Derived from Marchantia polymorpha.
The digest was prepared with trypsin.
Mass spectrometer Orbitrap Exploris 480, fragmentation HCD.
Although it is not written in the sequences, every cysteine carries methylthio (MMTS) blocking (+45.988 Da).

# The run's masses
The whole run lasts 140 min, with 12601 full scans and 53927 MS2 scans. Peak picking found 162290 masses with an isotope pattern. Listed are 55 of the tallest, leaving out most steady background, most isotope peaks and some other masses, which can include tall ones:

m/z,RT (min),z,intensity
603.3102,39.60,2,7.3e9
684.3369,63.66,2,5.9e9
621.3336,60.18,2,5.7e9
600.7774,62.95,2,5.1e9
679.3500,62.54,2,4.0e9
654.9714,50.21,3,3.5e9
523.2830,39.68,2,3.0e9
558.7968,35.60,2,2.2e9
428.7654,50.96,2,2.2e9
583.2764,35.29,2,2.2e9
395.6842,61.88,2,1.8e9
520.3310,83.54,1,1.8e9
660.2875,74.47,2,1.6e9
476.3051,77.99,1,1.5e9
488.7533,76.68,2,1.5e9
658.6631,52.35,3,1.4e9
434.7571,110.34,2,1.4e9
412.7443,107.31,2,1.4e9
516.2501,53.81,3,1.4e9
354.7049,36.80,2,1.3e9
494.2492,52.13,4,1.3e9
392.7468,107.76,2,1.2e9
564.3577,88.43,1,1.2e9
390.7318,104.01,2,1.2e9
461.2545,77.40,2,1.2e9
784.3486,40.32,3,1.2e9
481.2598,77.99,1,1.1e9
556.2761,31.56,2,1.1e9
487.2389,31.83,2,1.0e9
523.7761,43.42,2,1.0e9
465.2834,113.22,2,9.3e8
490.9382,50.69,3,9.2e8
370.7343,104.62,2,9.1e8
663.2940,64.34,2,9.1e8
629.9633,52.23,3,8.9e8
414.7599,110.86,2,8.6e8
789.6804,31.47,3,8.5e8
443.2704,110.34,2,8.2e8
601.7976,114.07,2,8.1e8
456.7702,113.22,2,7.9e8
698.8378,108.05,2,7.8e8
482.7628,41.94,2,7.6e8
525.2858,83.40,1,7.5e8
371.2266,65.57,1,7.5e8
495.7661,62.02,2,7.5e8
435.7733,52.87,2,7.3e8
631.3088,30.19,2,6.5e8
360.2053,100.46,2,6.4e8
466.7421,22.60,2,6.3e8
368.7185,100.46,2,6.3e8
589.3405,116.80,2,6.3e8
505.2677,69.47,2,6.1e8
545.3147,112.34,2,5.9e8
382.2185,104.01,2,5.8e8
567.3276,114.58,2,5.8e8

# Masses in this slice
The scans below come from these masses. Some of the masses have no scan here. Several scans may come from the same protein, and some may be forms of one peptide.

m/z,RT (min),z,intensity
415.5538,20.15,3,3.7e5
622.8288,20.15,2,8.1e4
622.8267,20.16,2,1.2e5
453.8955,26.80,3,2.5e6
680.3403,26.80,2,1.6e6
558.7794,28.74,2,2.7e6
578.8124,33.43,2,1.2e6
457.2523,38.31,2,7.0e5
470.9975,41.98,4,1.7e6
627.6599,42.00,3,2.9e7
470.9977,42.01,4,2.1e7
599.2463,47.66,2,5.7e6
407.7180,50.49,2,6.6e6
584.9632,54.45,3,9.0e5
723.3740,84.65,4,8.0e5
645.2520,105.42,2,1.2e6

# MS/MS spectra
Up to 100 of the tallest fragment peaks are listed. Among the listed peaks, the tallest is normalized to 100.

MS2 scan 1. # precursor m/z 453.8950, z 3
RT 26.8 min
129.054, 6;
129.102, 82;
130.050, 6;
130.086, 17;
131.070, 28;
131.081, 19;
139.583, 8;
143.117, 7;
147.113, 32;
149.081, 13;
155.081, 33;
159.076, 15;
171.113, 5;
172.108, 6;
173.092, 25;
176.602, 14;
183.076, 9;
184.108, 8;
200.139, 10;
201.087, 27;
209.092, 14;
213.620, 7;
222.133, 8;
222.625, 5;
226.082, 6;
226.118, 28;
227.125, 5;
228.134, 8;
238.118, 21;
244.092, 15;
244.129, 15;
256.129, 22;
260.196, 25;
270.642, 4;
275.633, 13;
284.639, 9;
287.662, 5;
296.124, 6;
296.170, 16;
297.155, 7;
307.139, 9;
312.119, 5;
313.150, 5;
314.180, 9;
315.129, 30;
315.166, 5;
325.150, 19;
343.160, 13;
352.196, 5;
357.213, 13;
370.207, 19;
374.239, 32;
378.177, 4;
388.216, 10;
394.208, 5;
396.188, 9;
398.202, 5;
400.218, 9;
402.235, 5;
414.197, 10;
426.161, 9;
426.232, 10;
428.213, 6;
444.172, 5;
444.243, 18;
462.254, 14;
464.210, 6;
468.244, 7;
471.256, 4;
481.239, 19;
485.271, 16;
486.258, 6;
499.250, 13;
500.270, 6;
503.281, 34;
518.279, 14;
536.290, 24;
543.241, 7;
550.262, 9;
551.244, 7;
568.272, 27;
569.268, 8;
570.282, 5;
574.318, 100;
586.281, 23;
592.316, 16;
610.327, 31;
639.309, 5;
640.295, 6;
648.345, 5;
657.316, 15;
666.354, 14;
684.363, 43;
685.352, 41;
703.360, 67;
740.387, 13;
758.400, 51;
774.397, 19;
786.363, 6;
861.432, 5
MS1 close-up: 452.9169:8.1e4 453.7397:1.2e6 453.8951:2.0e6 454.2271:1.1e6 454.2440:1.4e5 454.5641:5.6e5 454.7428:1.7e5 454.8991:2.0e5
Explained peaks:
  574.318 y5+
  129.102 y1-H2O+
  703.360 y6+
  685.352 y6-H2O+
  503.281 y4+
  147.113 y1+
  374.239 y3+
  315.129 AEN internal
  226.118 b2-H2O+
  568.272 b6-H2O+
  260.196 y2+
  586.281 b6+
  256.129 PGT internal
  238.118 PGT-H2O internal
  481.239 b5-H2O+
  774.397 y7+
  370.207 a4+
  130.086 y1-NH3+
  485.271 y4-H2O+
  244.129 b2+
  657.316 b7+
  499.250 b5+
  357.213 y3-NH3+
  343.160 PGTS internal
  414.197 PGTSA internal
  284.639 b6-H2O++
  550.262 y11-NH3++
  543.241 PGTSAE internal
  640.295 b7-NH3+
  428.213 AENL internal
  786.363 b8+
  486.258 y4-NH3+
  639.309 b7-H2O+
  287.662 y5++
  444.172 EAEN internal
  861.432 y8+
  398.202 b4+
  471.256 a5+
Possible identities:
1) DKPGTSAEAENLK [0.99]
Protein: Plasma membrane ATPase (Mp_3g12390, A0AAF6B024)

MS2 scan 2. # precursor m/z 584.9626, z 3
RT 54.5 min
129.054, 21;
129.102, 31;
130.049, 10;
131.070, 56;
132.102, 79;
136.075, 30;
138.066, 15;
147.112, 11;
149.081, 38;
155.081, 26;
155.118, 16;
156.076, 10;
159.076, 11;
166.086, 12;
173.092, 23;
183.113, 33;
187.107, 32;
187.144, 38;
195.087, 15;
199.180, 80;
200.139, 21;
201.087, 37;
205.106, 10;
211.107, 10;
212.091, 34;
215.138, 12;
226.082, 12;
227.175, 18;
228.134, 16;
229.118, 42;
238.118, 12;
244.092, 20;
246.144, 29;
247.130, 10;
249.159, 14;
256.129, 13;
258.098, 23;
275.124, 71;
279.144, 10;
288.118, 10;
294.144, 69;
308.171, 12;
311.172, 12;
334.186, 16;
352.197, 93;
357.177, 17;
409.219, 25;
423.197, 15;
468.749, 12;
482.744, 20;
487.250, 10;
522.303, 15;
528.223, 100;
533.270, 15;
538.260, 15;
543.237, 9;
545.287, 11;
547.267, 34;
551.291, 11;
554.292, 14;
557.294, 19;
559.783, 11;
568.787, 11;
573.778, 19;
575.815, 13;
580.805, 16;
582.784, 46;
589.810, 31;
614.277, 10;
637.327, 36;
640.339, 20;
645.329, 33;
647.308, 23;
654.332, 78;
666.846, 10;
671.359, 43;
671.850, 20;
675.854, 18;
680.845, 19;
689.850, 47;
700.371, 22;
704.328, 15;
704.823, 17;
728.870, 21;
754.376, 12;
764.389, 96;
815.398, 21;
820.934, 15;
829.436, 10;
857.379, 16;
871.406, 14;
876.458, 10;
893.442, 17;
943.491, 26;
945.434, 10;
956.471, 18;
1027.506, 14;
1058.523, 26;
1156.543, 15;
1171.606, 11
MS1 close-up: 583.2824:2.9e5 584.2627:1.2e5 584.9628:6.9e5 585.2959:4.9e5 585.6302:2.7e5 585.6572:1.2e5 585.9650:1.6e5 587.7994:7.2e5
Explained peaks:
  352.197 b3+
  132.102 y1+
  654.332 b13++
  689.850 b14++
  229.118 y2-NH3+
  187.144 a2+
  637.327 b6+
  645.329 b13-H2O++
  589.810 b12++
  246.144 y2+
  409.219 b4+
  680.845 b14-H2O++
  357.177 y3-H2O+
  228.134 y2-H2O+
  580.805 b12-H2O++
  334.186 b3-H2O+
  423.197 HGLD internal
  522.303 b5+
  554.292 b11++
  256.129 PGT internal
  238.118 PGT-H2O internal
  308.171 LHG internal
  215.138 b2+
  754.376 b15++
  545.287 b11-H2O++
  288.118 SAE internal
  543.237 PGTSAE internal
Possible identities:
1) TLHGLDKPGTSAEAENL [0.99]
Protein: Plasma membrane ATPase (Mp_3g12390, A0AAF6B024)

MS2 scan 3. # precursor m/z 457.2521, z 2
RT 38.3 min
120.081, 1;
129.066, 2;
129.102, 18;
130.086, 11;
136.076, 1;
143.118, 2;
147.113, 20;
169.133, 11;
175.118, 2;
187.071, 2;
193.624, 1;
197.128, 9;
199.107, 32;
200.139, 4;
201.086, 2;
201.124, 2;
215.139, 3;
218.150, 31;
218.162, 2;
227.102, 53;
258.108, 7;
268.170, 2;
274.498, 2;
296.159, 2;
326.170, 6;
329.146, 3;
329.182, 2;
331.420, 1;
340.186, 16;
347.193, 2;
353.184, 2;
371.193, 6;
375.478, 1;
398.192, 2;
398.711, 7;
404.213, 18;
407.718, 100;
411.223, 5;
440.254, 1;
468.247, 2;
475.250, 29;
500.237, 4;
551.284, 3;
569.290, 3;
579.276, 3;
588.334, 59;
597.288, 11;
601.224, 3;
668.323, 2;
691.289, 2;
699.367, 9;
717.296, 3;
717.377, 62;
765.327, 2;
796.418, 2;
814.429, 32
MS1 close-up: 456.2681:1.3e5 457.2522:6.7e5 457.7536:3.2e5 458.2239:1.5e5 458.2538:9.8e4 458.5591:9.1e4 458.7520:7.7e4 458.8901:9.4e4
Explained peaks:
  407.718 y8++
  717.377 y7+
  588.334 y6+
  227.102 PE internal
  814.429 y8+
  199.107 PE-CO internal
  218.150 y2+
  475.250 y5+
  147.113 y1+
  129.102 y1-H2O+
  404.213 y4+
  340.186 PEL internal
  169.133 a2+
  597.288 PELAGE internal
  130.086 y1-NH3+
  699.367 y7-H2O+
  197.128 b2+
  258.108 AGE internal
  398.711 y8-H2O++
  371.193 ELAG internal
  326.170 b3+
  411.223 PELA internal
  200.139 y2-H2O+
  329.146 AGEA internal
  187.071 GE internal
  201.086 EA internal
  201.124 y2-NH3+
  329.182 y3-H2O+
  129.066 AG internal
  347.193 y3+
  796.418 y8-H2O+
  468.247 PELAG internal
Possible identities:
1) VPELAGEAK [0.50]
2) VPEIAGEAK [0.50]
Protein: Plasma membrane ATPase (Mp_3g12390, A0AAF6B024)

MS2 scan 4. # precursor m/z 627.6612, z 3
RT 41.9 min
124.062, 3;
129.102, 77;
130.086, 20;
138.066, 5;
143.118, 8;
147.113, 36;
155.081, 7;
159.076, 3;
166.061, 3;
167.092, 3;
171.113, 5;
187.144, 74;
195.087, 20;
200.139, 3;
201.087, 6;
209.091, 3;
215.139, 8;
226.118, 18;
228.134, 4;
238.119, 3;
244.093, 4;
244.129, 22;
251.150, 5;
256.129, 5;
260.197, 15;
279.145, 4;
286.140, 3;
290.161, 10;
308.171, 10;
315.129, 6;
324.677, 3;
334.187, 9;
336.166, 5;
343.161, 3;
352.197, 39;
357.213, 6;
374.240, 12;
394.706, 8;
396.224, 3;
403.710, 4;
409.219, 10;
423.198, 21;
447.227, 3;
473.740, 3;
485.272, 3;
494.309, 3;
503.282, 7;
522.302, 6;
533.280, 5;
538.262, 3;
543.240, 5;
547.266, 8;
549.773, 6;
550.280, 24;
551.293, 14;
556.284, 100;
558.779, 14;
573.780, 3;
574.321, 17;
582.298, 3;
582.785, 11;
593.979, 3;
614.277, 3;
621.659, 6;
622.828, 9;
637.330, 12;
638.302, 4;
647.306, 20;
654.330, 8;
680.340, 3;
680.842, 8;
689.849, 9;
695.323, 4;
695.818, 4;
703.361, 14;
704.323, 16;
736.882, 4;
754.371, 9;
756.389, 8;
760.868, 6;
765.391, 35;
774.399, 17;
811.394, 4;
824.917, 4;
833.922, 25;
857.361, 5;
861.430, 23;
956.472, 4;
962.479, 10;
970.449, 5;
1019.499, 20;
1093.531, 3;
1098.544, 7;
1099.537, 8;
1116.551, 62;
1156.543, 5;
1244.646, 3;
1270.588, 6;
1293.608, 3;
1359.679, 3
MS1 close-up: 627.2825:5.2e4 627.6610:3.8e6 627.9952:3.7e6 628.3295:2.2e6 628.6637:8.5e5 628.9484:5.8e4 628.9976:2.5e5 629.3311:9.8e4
Compared with scan 2, the neutral mass is about 128.10 Da heavier. The peaks in common include that scan's b2+, b3+, b4+, b5+, b6+, b13++, b14++ and b15++. Moved by the same mass: that scan's y1+ to 260.197 (y2+ here), y2+ to 374.240 (y3+ here).
Explained peaks:
  556.284 y16+++
  129.102 y1-H2O+
  187.144 a2+
  1116.551 y11+
  352.197 b3+
  147.113 y1+
  765.391 y15++
  833.922 y16++
  861.430 y8+
  244.129 DK internal
  423.198 HGLD internal
  1019.499 y10+
  195.087 HG internal
  130.086 y1-NH3+
  574.321 y5+
  774.399 y7+
  260.197 y2+
  558.779 y11++
  703.361 y6+
  374.240 y3+
  637.330 b6+
  962.479 y9+
  308.171 LHG internal
  409.219 b4+
  334.187 b3-H2O+
  754.371 b15++
  689.849 b14++
  622.828 y12++
  215.139 b2+
  654.330 b13++
  756.389 y7-H2O+
  680.842 b14-H2O++
  143.118 GL-CO internal
  155.081 PG internal
  503.282 y4+
  1098.544 y11-H2O+
  315.129 AEN internal
  522.302 b5+
  621.659 precursor-H2O+++
  549.773 y11-H2O++
  357.213 y3-NH3+
  201.087 AE internal
  256.129 PGT internal
  251.150 LH internal
  171.113 GL internal
  543.240 PGTSAE internal
  736.882 y14++
  811.394 b16++
  824.917 y16-H2O++
  244.093 EN internal
  228.134 NL internal
  1244.646 y12+
  680.340 y13++
  200.139 NL-CO internal
  593.979 y17+++
  159.076 GT internal
  1359.679 y13+
  286.140 GLD internal
  494.309 a5+
  343.161 PGTS internal
  167.092 HG-CO internal
  238.119 PGT-H2O internal
  485.272 y4-H2O+
Possible identities:
1) TLHGLDKPGTSAEAENLK [0.99]
Protein: Plasma membrane ATPase (Mp_3g12390, A0AAF6B024)

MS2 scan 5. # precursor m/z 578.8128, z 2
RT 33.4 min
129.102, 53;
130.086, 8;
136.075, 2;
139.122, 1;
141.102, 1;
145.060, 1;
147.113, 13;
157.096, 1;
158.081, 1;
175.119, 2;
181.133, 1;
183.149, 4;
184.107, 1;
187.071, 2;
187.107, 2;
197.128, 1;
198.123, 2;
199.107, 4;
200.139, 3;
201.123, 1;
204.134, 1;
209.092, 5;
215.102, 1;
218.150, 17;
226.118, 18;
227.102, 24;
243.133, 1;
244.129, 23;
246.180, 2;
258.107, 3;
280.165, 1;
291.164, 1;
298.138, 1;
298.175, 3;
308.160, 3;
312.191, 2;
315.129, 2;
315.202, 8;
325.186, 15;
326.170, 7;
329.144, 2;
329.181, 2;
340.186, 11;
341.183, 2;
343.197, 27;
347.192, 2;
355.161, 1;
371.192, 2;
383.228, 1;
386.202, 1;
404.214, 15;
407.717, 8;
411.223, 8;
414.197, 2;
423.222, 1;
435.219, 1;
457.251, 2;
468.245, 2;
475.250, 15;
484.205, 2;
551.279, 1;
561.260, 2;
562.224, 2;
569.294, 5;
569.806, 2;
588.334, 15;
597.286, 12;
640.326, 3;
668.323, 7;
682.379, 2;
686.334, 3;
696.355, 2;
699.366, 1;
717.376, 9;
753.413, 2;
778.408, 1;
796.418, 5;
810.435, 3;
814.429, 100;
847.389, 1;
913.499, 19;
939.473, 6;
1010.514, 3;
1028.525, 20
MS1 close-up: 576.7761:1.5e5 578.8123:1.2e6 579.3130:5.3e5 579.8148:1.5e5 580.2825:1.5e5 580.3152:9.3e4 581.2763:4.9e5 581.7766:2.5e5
Explained peaks:
  814.429 y8+
  129.102 y1-H2O+
  343.197 b3+
  227.102 b2-NH3+
  244.129 b2+
  1028.525 y10+
  913.499 y9+
  226.118 b2-H2O+
  218.150 y2+
  588.334 y6+
  325.186 b3-H2O+
  404.214 y4+
  475.250 y5+
  147.113 y1+
  597.286 PELAGE internal
  340.186 PEL internal
  717.376 y7+
  130.086 y1-NH3+
  315.202 a3+
  407.717 y8++
  411.223 PELA internal
  326.170 b3-NH3+
  939.473 b9+
  569.294 b5+
  796.418 y8-H2O+
  1010.514 b10+
  258.107 AGE internal
  810.435 b8+
  200.139 y2-H2O+
  329.181 y3-H2O+
  753.413 b7+
  569.806 precursor-H2O++
  468.245 PELAG internal
  347.192 y3+
  329.144 AGEA internal
  371.192 ELAG internal
  187.071 GE internal
  187.107 DV-CO internal
  682.379 b6+
  457.251 y9++
  201.123 y2-NH3+
  423.222 b4-NH3+
  386.202 y4-H2O+
  243.133 EL internal
  197.128 VP internal
  699.366 y7-H2O+
  215.102 DV internal
  551.279 b5-H2O+
Possible identities:
1) KDVPELAGEAK [0.50]
2) KDVPEIAGEAK [0.50]
Protein: Plasma membrane ATPase (Mp_3g12390, A0AAF6B024)

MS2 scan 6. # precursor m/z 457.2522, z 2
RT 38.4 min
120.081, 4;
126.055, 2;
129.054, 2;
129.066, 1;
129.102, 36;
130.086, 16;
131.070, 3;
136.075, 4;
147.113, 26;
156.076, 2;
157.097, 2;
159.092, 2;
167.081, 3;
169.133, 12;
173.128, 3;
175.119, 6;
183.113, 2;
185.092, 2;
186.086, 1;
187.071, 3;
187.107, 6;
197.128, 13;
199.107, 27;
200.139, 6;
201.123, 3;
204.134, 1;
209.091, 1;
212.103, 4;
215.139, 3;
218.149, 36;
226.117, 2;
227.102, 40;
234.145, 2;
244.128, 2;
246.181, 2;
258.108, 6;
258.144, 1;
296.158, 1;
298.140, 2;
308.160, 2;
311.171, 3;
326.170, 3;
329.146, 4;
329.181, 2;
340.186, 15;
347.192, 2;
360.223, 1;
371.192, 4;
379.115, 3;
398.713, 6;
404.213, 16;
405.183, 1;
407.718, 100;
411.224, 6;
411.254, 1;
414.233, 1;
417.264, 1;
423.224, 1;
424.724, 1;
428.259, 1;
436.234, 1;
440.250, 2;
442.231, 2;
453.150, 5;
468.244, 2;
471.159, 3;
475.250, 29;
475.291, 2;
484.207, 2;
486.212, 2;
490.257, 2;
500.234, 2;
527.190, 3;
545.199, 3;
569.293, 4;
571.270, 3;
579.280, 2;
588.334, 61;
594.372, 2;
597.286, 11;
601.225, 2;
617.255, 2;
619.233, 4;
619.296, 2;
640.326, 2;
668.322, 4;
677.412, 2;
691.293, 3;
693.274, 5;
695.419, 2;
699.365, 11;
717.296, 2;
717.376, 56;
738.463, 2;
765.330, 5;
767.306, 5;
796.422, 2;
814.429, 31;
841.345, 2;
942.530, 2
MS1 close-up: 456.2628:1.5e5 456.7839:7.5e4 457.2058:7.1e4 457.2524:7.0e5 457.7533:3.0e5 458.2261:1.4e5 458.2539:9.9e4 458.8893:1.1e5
Explained peaks:
  407.718 y8++
  588.334 y6+
  717.376 y7+
  227.102 PE internal
  129.102 y1-H2O+
  218.149 y2+
  814.429 y8+
  475.250 y5+
  199.107 PE-CO internal
  147.113 y1+
  130.086 y1-NH3+
  404.213 y4+
  340.186 PEL internal
  197.128 b2+
  169.133 a2+
  597.286 PELAGE internal
  699.365 y7-H2O+
  398.713 y8-H2O++
  411.224 PELA internal
  258.108 AGE internal
  200.139 y2-H2O+
  371.192 ELAG internal
  329.146 AGEA internal
  187.071 GE internal
  326.170 b3+
  201.123 y2-NH3+
  329.181 y3-H2O+
  796.422 y8-H2O+
  347.192 y3+
  468.244 PELAG internal
  308.160 b3-H2O+
  209.091 PE-H2O internal
  129.066 AG internal
Possible identities:
1) VPELAGEAK [0.50]
2) VPEIAGEAK [0.50]
Protein: Plasma membrane ATPase (Mp_3g12390, A0AAF6B024)

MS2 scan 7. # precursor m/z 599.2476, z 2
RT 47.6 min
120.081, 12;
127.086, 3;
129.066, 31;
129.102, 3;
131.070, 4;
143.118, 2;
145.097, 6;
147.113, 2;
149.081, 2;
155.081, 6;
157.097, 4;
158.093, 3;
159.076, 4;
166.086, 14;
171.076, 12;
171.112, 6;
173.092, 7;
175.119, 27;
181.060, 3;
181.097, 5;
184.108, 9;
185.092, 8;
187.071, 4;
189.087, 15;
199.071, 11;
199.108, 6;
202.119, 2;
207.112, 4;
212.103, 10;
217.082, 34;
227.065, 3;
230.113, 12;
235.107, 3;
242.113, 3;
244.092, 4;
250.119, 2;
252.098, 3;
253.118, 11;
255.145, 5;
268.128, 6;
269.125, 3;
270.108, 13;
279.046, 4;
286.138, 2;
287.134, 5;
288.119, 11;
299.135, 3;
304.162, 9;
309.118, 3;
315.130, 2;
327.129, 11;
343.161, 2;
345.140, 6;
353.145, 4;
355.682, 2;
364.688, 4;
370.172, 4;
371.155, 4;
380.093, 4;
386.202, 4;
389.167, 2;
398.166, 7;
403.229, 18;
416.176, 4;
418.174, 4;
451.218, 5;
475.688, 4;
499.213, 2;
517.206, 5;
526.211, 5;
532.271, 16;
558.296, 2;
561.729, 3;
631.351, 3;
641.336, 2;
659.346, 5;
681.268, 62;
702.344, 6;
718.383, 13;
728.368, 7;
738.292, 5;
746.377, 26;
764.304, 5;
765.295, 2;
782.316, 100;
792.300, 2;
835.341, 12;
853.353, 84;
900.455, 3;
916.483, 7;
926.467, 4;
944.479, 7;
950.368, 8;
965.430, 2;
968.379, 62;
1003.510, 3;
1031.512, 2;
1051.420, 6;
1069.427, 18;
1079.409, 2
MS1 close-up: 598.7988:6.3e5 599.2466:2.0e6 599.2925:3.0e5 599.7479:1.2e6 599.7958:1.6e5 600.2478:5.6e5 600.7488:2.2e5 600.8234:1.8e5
Explained peaks:
  782.316 y6+
  853.353 y7+
  681.268 y5+
  968.379 y8+
  217.082 TD internal
  129.066 b2+
  175.119 y1+
  403.229 y3+
  1069.427 y9+
  532.271 y4+
  189.087 TD-CO internal
  270.108 ATD-H2O internal
  230.113 b3+
  835.341 y7-H2O+
  199.071 TD-H2O internal
  327.129 b4-H2O+
  288.119 ATD internal
  212.103 b3-H2O+
  304.162 y2+
  950.368 y8-H2O+
  398.166 b5-H2O+
  173.092 AT internal
  155.081 AT-H2O internal
  145.097 AT-CO internal
  345.140 b4+
  1051.420 y9-H2O+
  764.304 y6-H2O+
  287.134 y2-NH3+
  526.211 y9-H2O++
  380.093 TCE internal
  187.071 DA internal
  159.076 DA-CO internal
  386.202 y3-NH3+
  416.176 b5+
  418.174 y7-H2O++
  475.688 y8-H2O++
  279.046 CE internal
  561.729 y10-H2O++
  158.093 y1-NH3+
  765.295 y6-NH3+
  202.119 a3+
  499.213 b6-H2O+
  389.167 TDAT internal
Possible identities:
1) GATDATCEVER [0.99]
Protein: Plasma membrane ATPase (Mp_3g12390, A0AAF6B024)

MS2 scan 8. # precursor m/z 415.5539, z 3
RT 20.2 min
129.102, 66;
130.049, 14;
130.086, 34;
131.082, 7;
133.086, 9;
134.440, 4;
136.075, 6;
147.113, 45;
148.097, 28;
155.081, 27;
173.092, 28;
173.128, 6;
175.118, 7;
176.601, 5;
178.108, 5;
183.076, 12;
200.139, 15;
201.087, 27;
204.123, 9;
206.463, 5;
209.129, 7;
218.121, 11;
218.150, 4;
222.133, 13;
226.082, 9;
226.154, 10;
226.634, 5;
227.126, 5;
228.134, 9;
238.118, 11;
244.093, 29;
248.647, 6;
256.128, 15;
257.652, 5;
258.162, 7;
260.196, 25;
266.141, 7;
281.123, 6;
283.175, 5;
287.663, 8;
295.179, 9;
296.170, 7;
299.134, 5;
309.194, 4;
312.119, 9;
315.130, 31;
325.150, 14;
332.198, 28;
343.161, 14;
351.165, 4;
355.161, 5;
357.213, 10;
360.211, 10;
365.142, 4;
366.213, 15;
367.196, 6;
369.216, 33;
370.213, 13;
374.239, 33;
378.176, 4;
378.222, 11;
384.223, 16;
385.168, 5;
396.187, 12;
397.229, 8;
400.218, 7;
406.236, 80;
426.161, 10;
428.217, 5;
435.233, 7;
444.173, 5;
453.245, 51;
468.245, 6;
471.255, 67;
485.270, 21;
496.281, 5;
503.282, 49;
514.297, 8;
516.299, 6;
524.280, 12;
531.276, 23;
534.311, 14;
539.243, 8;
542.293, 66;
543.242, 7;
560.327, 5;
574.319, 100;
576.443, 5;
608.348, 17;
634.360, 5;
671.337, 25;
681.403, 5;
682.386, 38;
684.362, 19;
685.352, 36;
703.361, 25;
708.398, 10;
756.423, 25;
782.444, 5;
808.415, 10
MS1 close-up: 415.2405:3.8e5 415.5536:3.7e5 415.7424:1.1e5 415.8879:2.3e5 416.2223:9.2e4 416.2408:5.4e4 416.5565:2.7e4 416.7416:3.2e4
Relative to scan 1, this peptide measures about 115.02 Da lighter. Recurring here: scan 1's y1+, y2+, y3+, y4+, y5+, y5++ and y6+. Moved by the same mass: that scan's b4+ to 283.175 (b3+ here), b5+ to 384.223 (b4+ here), b6+ to 471.255 (b5+ here), b7+ to 542.293 (b6+ here), b8+ to 671.337 (b7+ here).
Explained peaks:
  574.319 y5+
  471.255 b5+
  129.102 y1-H2O+
  542.293 b6+
  453.245 b5-H2O+
  503.282 y4+
  147.113 y1+
  685.352 y6-H2O+
  130.086 y1-NH3+
  374.239 y3+
  315.130 AEN internal
  244.093 EN internal
  173.092 AE-CO internal
  201.087 AE internal
  155.081 PG internal
  703.361 y6+
  671.337 b7+
  260.196 y2+
  485.270 y4-H2O+
  384.223 b4+
  200.139 NL-CO internal
  256.128 PGT internal
  366.213 b4-H2O+
  343.161 PGTS internal
  183.076 AE-H2O internal
  524.280 b6-H2O+
  238.118 PGT-H2O internal
  226.154 b2+
  357.213 y3-NH3+
  226.082 EN-H2O internal
  228.134 NL internal
  133.086 b3-H2O++
  287.663 y5++
  514.297 a6+
  543.242 PGTSAE internal
  209.129 b2-NH3+
  367.196 b4-NH3+
  444.173 EAEN internal
  283.175 b3+
  227.126 b5-H2O++
Possible identities:
1) KPGTSAEAENLK [0.99]
Protein: Plasma membrane ATPase (Mp_3g12390, A0AAF6B024)

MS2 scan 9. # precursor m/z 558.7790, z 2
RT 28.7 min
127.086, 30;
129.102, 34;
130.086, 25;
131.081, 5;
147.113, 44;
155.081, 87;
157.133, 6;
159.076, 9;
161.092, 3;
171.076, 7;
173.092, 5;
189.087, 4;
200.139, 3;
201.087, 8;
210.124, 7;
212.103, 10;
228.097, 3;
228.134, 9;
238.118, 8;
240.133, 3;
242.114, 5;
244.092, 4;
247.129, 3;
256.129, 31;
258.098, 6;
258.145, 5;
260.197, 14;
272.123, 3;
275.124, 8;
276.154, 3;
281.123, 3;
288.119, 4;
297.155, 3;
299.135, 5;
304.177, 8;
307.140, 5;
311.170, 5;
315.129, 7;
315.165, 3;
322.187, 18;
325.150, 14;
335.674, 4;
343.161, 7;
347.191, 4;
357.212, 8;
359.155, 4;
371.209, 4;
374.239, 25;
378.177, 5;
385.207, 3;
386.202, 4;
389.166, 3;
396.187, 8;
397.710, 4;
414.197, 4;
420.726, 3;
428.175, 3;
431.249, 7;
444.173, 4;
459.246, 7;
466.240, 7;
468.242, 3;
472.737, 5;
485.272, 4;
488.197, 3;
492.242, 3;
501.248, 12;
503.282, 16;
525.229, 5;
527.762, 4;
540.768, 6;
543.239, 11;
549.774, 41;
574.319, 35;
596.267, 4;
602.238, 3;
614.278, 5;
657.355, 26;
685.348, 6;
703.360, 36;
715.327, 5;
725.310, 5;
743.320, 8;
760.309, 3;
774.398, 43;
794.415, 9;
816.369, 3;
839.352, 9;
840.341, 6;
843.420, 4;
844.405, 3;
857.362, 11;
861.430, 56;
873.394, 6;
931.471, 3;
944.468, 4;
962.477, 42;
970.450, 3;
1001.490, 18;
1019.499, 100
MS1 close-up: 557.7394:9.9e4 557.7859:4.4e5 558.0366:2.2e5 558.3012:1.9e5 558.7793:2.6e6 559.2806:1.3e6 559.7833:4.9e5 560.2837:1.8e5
Compared with scan 8, this peptide measures about 128.10 Da lighter. Recurring here: scan 8's y1+, y2+, y3+, y4+, y5+ and y6+. Shifted by that mass: scan 8's b3+ to 155.081 (b2+ here), b4+ to 256.129 (b3+ here), b5+ to 343.161 (b4+ here), b6+ to 414.197 (b5+ here), b7+ to 543.239 (b6+ here).
Explained peaks:
  1019.499 y10+
  155.081 b2+
  861.430 y8+
  147.113 y1+
  774.398 y7+
  962.477 y9+
  549.774 precursor-H2O++
  703.360 y6+
  574.319 y5+
  129.102 y1-H2O+
  256.129 b3+
  127.086 a2+
  374.239 y3+
  130.086 y1-NH3+
  1001.490 y10-H2O+
  503.282 y4+
  325.150 b4-H2O+
  260.197 y2+
  501.248 y10-H2O++
  857.362 b9+
  543.239 b6+
  159.076 GT internal
  228.134 a3+
  839.352 b9-H2O+
  396.187 b5-H2O+
  743.320 b8+
  238.118 b3-H2O+
  357.212 y3-NH3+
  201.087 AE internal
  171.076 TS-H2O internal
  315.129 AEN internal
  343.161 b4+
  840.341 b9-NH3+
  685.348 y6-H2O+
  525.229 b6-H2O+
  614.278 b7+
  725.310 b8-H2O+
  715.327 a8+
  131.081 GT-CO internal
  472.737 y9-H2O++
  173.092 AE-CO internal
  414.197 b5+
  189.087 TS internal
  244.092 EN internal
  386.202 a5+
  843.420 y8-H2O+
  288.119 SAE internal
  444.173 EAEN internal
  359.155 SAEA internal
  485.272 y4-H2O+
  596.267 b7-H2O+
  944.468 y9-H2O+
  272.123 AEA internal
  161.092 TS-CO internal
  315.165 a4+
  844.405 y8-NH3+
  970.450 b10+
  389.166 TSAE internal
Possible identities:
1) PGTSAEAENLK [0.99]
Protein: Plasma membrane ATPase (Mp_3g12390, A0AAF6B024)

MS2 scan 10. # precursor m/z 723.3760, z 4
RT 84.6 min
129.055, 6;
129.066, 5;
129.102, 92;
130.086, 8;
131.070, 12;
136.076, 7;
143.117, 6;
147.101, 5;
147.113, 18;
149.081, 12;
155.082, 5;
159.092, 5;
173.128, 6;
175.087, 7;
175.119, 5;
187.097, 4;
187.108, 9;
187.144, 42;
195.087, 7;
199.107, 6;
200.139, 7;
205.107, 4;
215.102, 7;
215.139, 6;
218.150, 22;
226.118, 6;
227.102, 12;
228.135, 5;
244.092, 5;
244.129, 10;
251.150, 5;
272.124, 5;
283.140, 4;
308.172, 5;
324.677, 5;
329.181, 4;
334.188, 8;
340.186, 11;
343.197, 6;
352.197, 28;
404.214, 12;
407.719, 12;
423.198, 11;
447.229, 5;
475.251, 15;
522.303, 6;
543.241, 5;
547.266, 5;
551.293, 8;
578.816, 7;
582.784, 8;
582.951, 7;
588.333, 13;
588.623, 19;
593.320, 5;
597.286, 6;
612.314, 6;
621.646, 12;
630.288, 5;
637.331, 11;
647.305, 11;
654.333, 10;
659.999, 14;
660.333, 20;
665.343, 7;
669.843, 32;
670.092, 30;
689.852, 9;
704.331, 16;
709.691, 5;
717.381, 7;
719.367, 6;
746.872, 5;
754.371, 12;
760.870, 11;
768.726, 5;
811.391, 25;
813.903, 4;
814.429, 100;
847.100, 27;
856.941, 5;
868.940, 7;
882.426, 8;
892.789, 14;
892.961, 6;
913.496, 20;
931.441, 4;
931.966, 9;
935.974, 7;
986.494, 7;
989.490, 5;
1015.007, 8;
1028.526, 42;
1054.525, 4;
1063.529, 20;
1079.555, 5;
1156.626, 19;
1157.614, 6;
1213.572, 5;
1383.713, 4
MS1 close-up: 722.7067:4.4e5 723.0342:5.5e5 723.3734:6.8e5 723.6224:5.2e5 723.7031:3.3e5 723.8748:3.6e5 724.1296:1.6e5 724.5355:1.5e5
Against scan 4, the neutral mass is about 1009.51 Da heavier. The peaks in common include that scan's b3+, b5+, b6+, b13++, b14++, b15++, b16++ and y1+. Moved by the same mass, divided by the ion's charge: scan 4's y11++ to 1063.529 (y21++ here), y16+++ to 892.789 (y26+++ here).
Explained peaks:
  814.429 y8+
  129.102 y1-H2O+
  1028.526 y10+
  187.144 a2+
  669.843 y26++++
  670.092 y26++++ M+1
  352.197 b3+
  847.100 y25+++
  811.391 b16++
  218.150 y2+
  660.333 b19+++ M+1
  913.496 y9+
  1063.529 y21++
  1156.626 y11+
  147.113 y1+
  475.251 y5+
  659.999 b19+++
  892.789 y26+++
  588.333 y6+
  754.371 b15++
  404.214 y4+
  407.719 y8++
  227.102 PE internal
  423.198 HGLD internal
  637.331 b6+
  340.186 PEL internal
  244.129 DK internal
  654.333 b13++
  187.108 DV-CO internal
  689.852 b14++
  130.086 y1-NH3+
  334.188 b3-H2O+
  1015.007 y20++
  717.381 y7+
  986.494 y19++
  195.087 HG internal
  215.102 DV internal
  200.139 y2-H2O+
  578.816 y11++
  935.974 y18++
  343.197 KDV internal
  199.107 PE-CO internal
  522.303 b5+
  597.286 PELAGE internal
  215.139 b2+
  543.241 PGTSAE internal
  856.941 y16++
  989.490 b19++
  129.066 AG internal
  228.135 NL internal
  155.082 PG internal
  308.172 LHG internal
  244.092 EN internal
  272.124 AEA internal
  251.150 LH internal
  329.181 y3-H2O+
  1054.525 y21-H2O++
Possible identities:
1) TLHGLDKPGTSAEAENLKDVPELAGEAK [0.99]
Protein: Plasma membrane ATPase (Mp_3g12390, A0AAF6B024)

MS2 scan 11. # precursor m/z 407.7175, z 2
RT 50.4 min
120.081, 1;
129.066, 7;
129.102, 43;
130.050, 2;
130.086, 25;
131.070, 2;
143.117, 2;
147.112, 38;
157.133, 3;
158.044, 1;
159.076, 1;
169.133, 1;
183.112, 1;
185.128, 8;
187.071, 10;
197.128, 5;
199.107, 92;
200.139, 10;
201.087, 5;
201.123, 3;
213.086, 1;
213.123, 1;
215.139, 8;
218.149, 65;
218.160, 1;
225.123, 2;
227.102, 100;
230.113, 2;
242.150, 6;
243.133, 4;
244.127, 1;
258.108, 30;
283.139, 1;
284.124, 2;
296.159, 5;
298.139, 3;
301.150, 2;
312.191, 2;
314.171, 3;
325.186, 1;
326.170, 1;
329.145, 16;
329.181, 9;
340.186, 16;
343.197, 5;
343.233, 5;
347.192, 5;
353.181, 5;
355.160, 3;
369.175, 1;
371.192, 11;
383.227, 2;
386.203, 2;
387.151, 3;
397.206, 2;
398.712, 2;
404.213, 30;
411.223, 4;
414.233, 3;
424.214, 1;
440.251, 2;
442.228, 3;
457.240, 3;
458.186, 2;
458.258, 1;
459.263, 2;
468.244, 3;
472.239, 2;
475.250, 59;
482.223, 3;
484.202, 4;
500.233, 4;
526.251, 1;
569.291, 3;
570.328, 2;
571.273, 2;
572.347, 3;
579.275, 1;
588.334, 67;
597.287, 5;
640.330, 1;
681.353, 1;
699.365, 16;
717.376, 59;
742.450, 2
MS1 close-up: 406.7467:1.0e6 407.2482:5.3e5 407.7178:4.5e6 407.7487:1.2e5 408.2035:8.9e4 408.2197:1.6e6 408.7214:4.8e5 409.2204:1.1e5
Explained peaks:
  227.102 b2+
  199.107 a2+
  588.334 y6+
  218.149 y2+
  475.250 y5+
  717.376 y7+
  129.102 y1-H2O+
  147.112 y1+
  404.213 y4+
  258.108 AGE internal
  130.086 y1-NH3+
  340.186 b3+
  699.365 y7-H2O+
  329.145 AGEA internal
  371.192 ELAG internal
  187.071 GE internal
  200.139 y2-H2O+
  329.181 y3-H2O+
  215.139 EL-CO internal
  185.128 LA internal
  129.066 AG internal
  242.150 LAG internal
  347.192 y3+
  296.159 ELA-H2O internal
  201.087 EA internal
  597.287 b6+
  243.133 EL internal
  411.223 b4+
  157.133 LA-CO internal
  201.123 y2-NH3+
  569.291 a6+
  457.240 y5-H2O+
  468.244 b5+
  314.171 ELA internal
  383.227 a4+
  570.328 y6-H2O+
  440.251 a5+
  386.203 y4-H2O+
  398.712 precursor-H2O++
  225.123 EL-H2O internal
  312.191 a3+
  579.275 b6-H2O+
  159.076 GE-CO internal
Possible identities:
1) PELAGEAK [0.50]
2) PEIAGEAK [0.50]
Protein: Plasma membrane ATPase (Mp_3g12390, A0AAF6B024)

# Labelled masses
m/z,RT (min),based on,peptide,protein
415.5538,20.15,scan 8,KPGTSAEAENLK,Plasma membrane ATPase (A0AAF6B024)
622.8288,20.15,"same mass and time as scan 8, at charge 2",KPGTSAEAENLK,Plasma membrane ATPase (A0AAF6B024)
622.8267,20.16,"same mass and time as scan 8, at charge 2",KPGTSAEAENLK,Plasma membrane ATPase (A0AAF6B024)
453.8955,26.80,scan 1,DKPGTSAEAENLK,Plasma membrane ATPase (A0AAF6B024)
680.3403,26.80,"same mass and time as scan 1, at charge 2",DKPGTSAEAENLK,Plasma membrane ATPase (A0AAF6B024)
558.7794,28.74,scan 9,PGTSAEAENLK,Plasma membrane ATPase (A0AAF6B024)
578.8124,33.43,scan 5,KDVPELAGEAK (I or L uncertain),Plasma membrane ATPase (A0AAF6B024)
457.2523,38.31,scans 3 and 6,VPELAGEAK (I or L uncertain),Plasma membrane ATPase (A0AAF6B024)
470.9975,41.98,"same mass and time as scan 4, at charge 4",TLHGLDKPGTSAEAENLK,Plasma membrane ATPase (A0AAF6B024)
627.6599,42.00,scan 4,TLHGLDKPGTSAEAENLK,Plasma membrane ATPase (A0AAF6B024)
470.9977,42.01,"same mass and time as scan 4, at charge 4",TLHGLDKPGTSAEAENLK,Plasma membrane ATPase (A0AAF6B024)
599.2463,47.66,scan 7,GATDATCEVER,Plasma membrane ATPase (A0AAF6B024)
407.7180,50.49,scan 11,PELAGEAK (I or L uncertain),Plasma membrane ATPase (A0AAF6B024)
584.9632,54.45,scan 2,TLHGLDKPGTSAEAENL,Plasma membrane ATPase (A0AAF6B024)
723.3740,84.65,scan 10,TLHGLDKPGTSAEAENLKDVPELAGEAK,Plasma membrane ATPase (A0AAF6B024)
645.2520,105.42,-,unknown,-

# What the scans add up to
- Scans 1, 2, 3, 4, 5, 6, 7, 8, 9, 10 and 11: 10 peptides of Plasma membrane ATPase (Mp_3g12390, A0AAF6B024). These scans cover residues 885-912 and 928-938 of its 952 residues.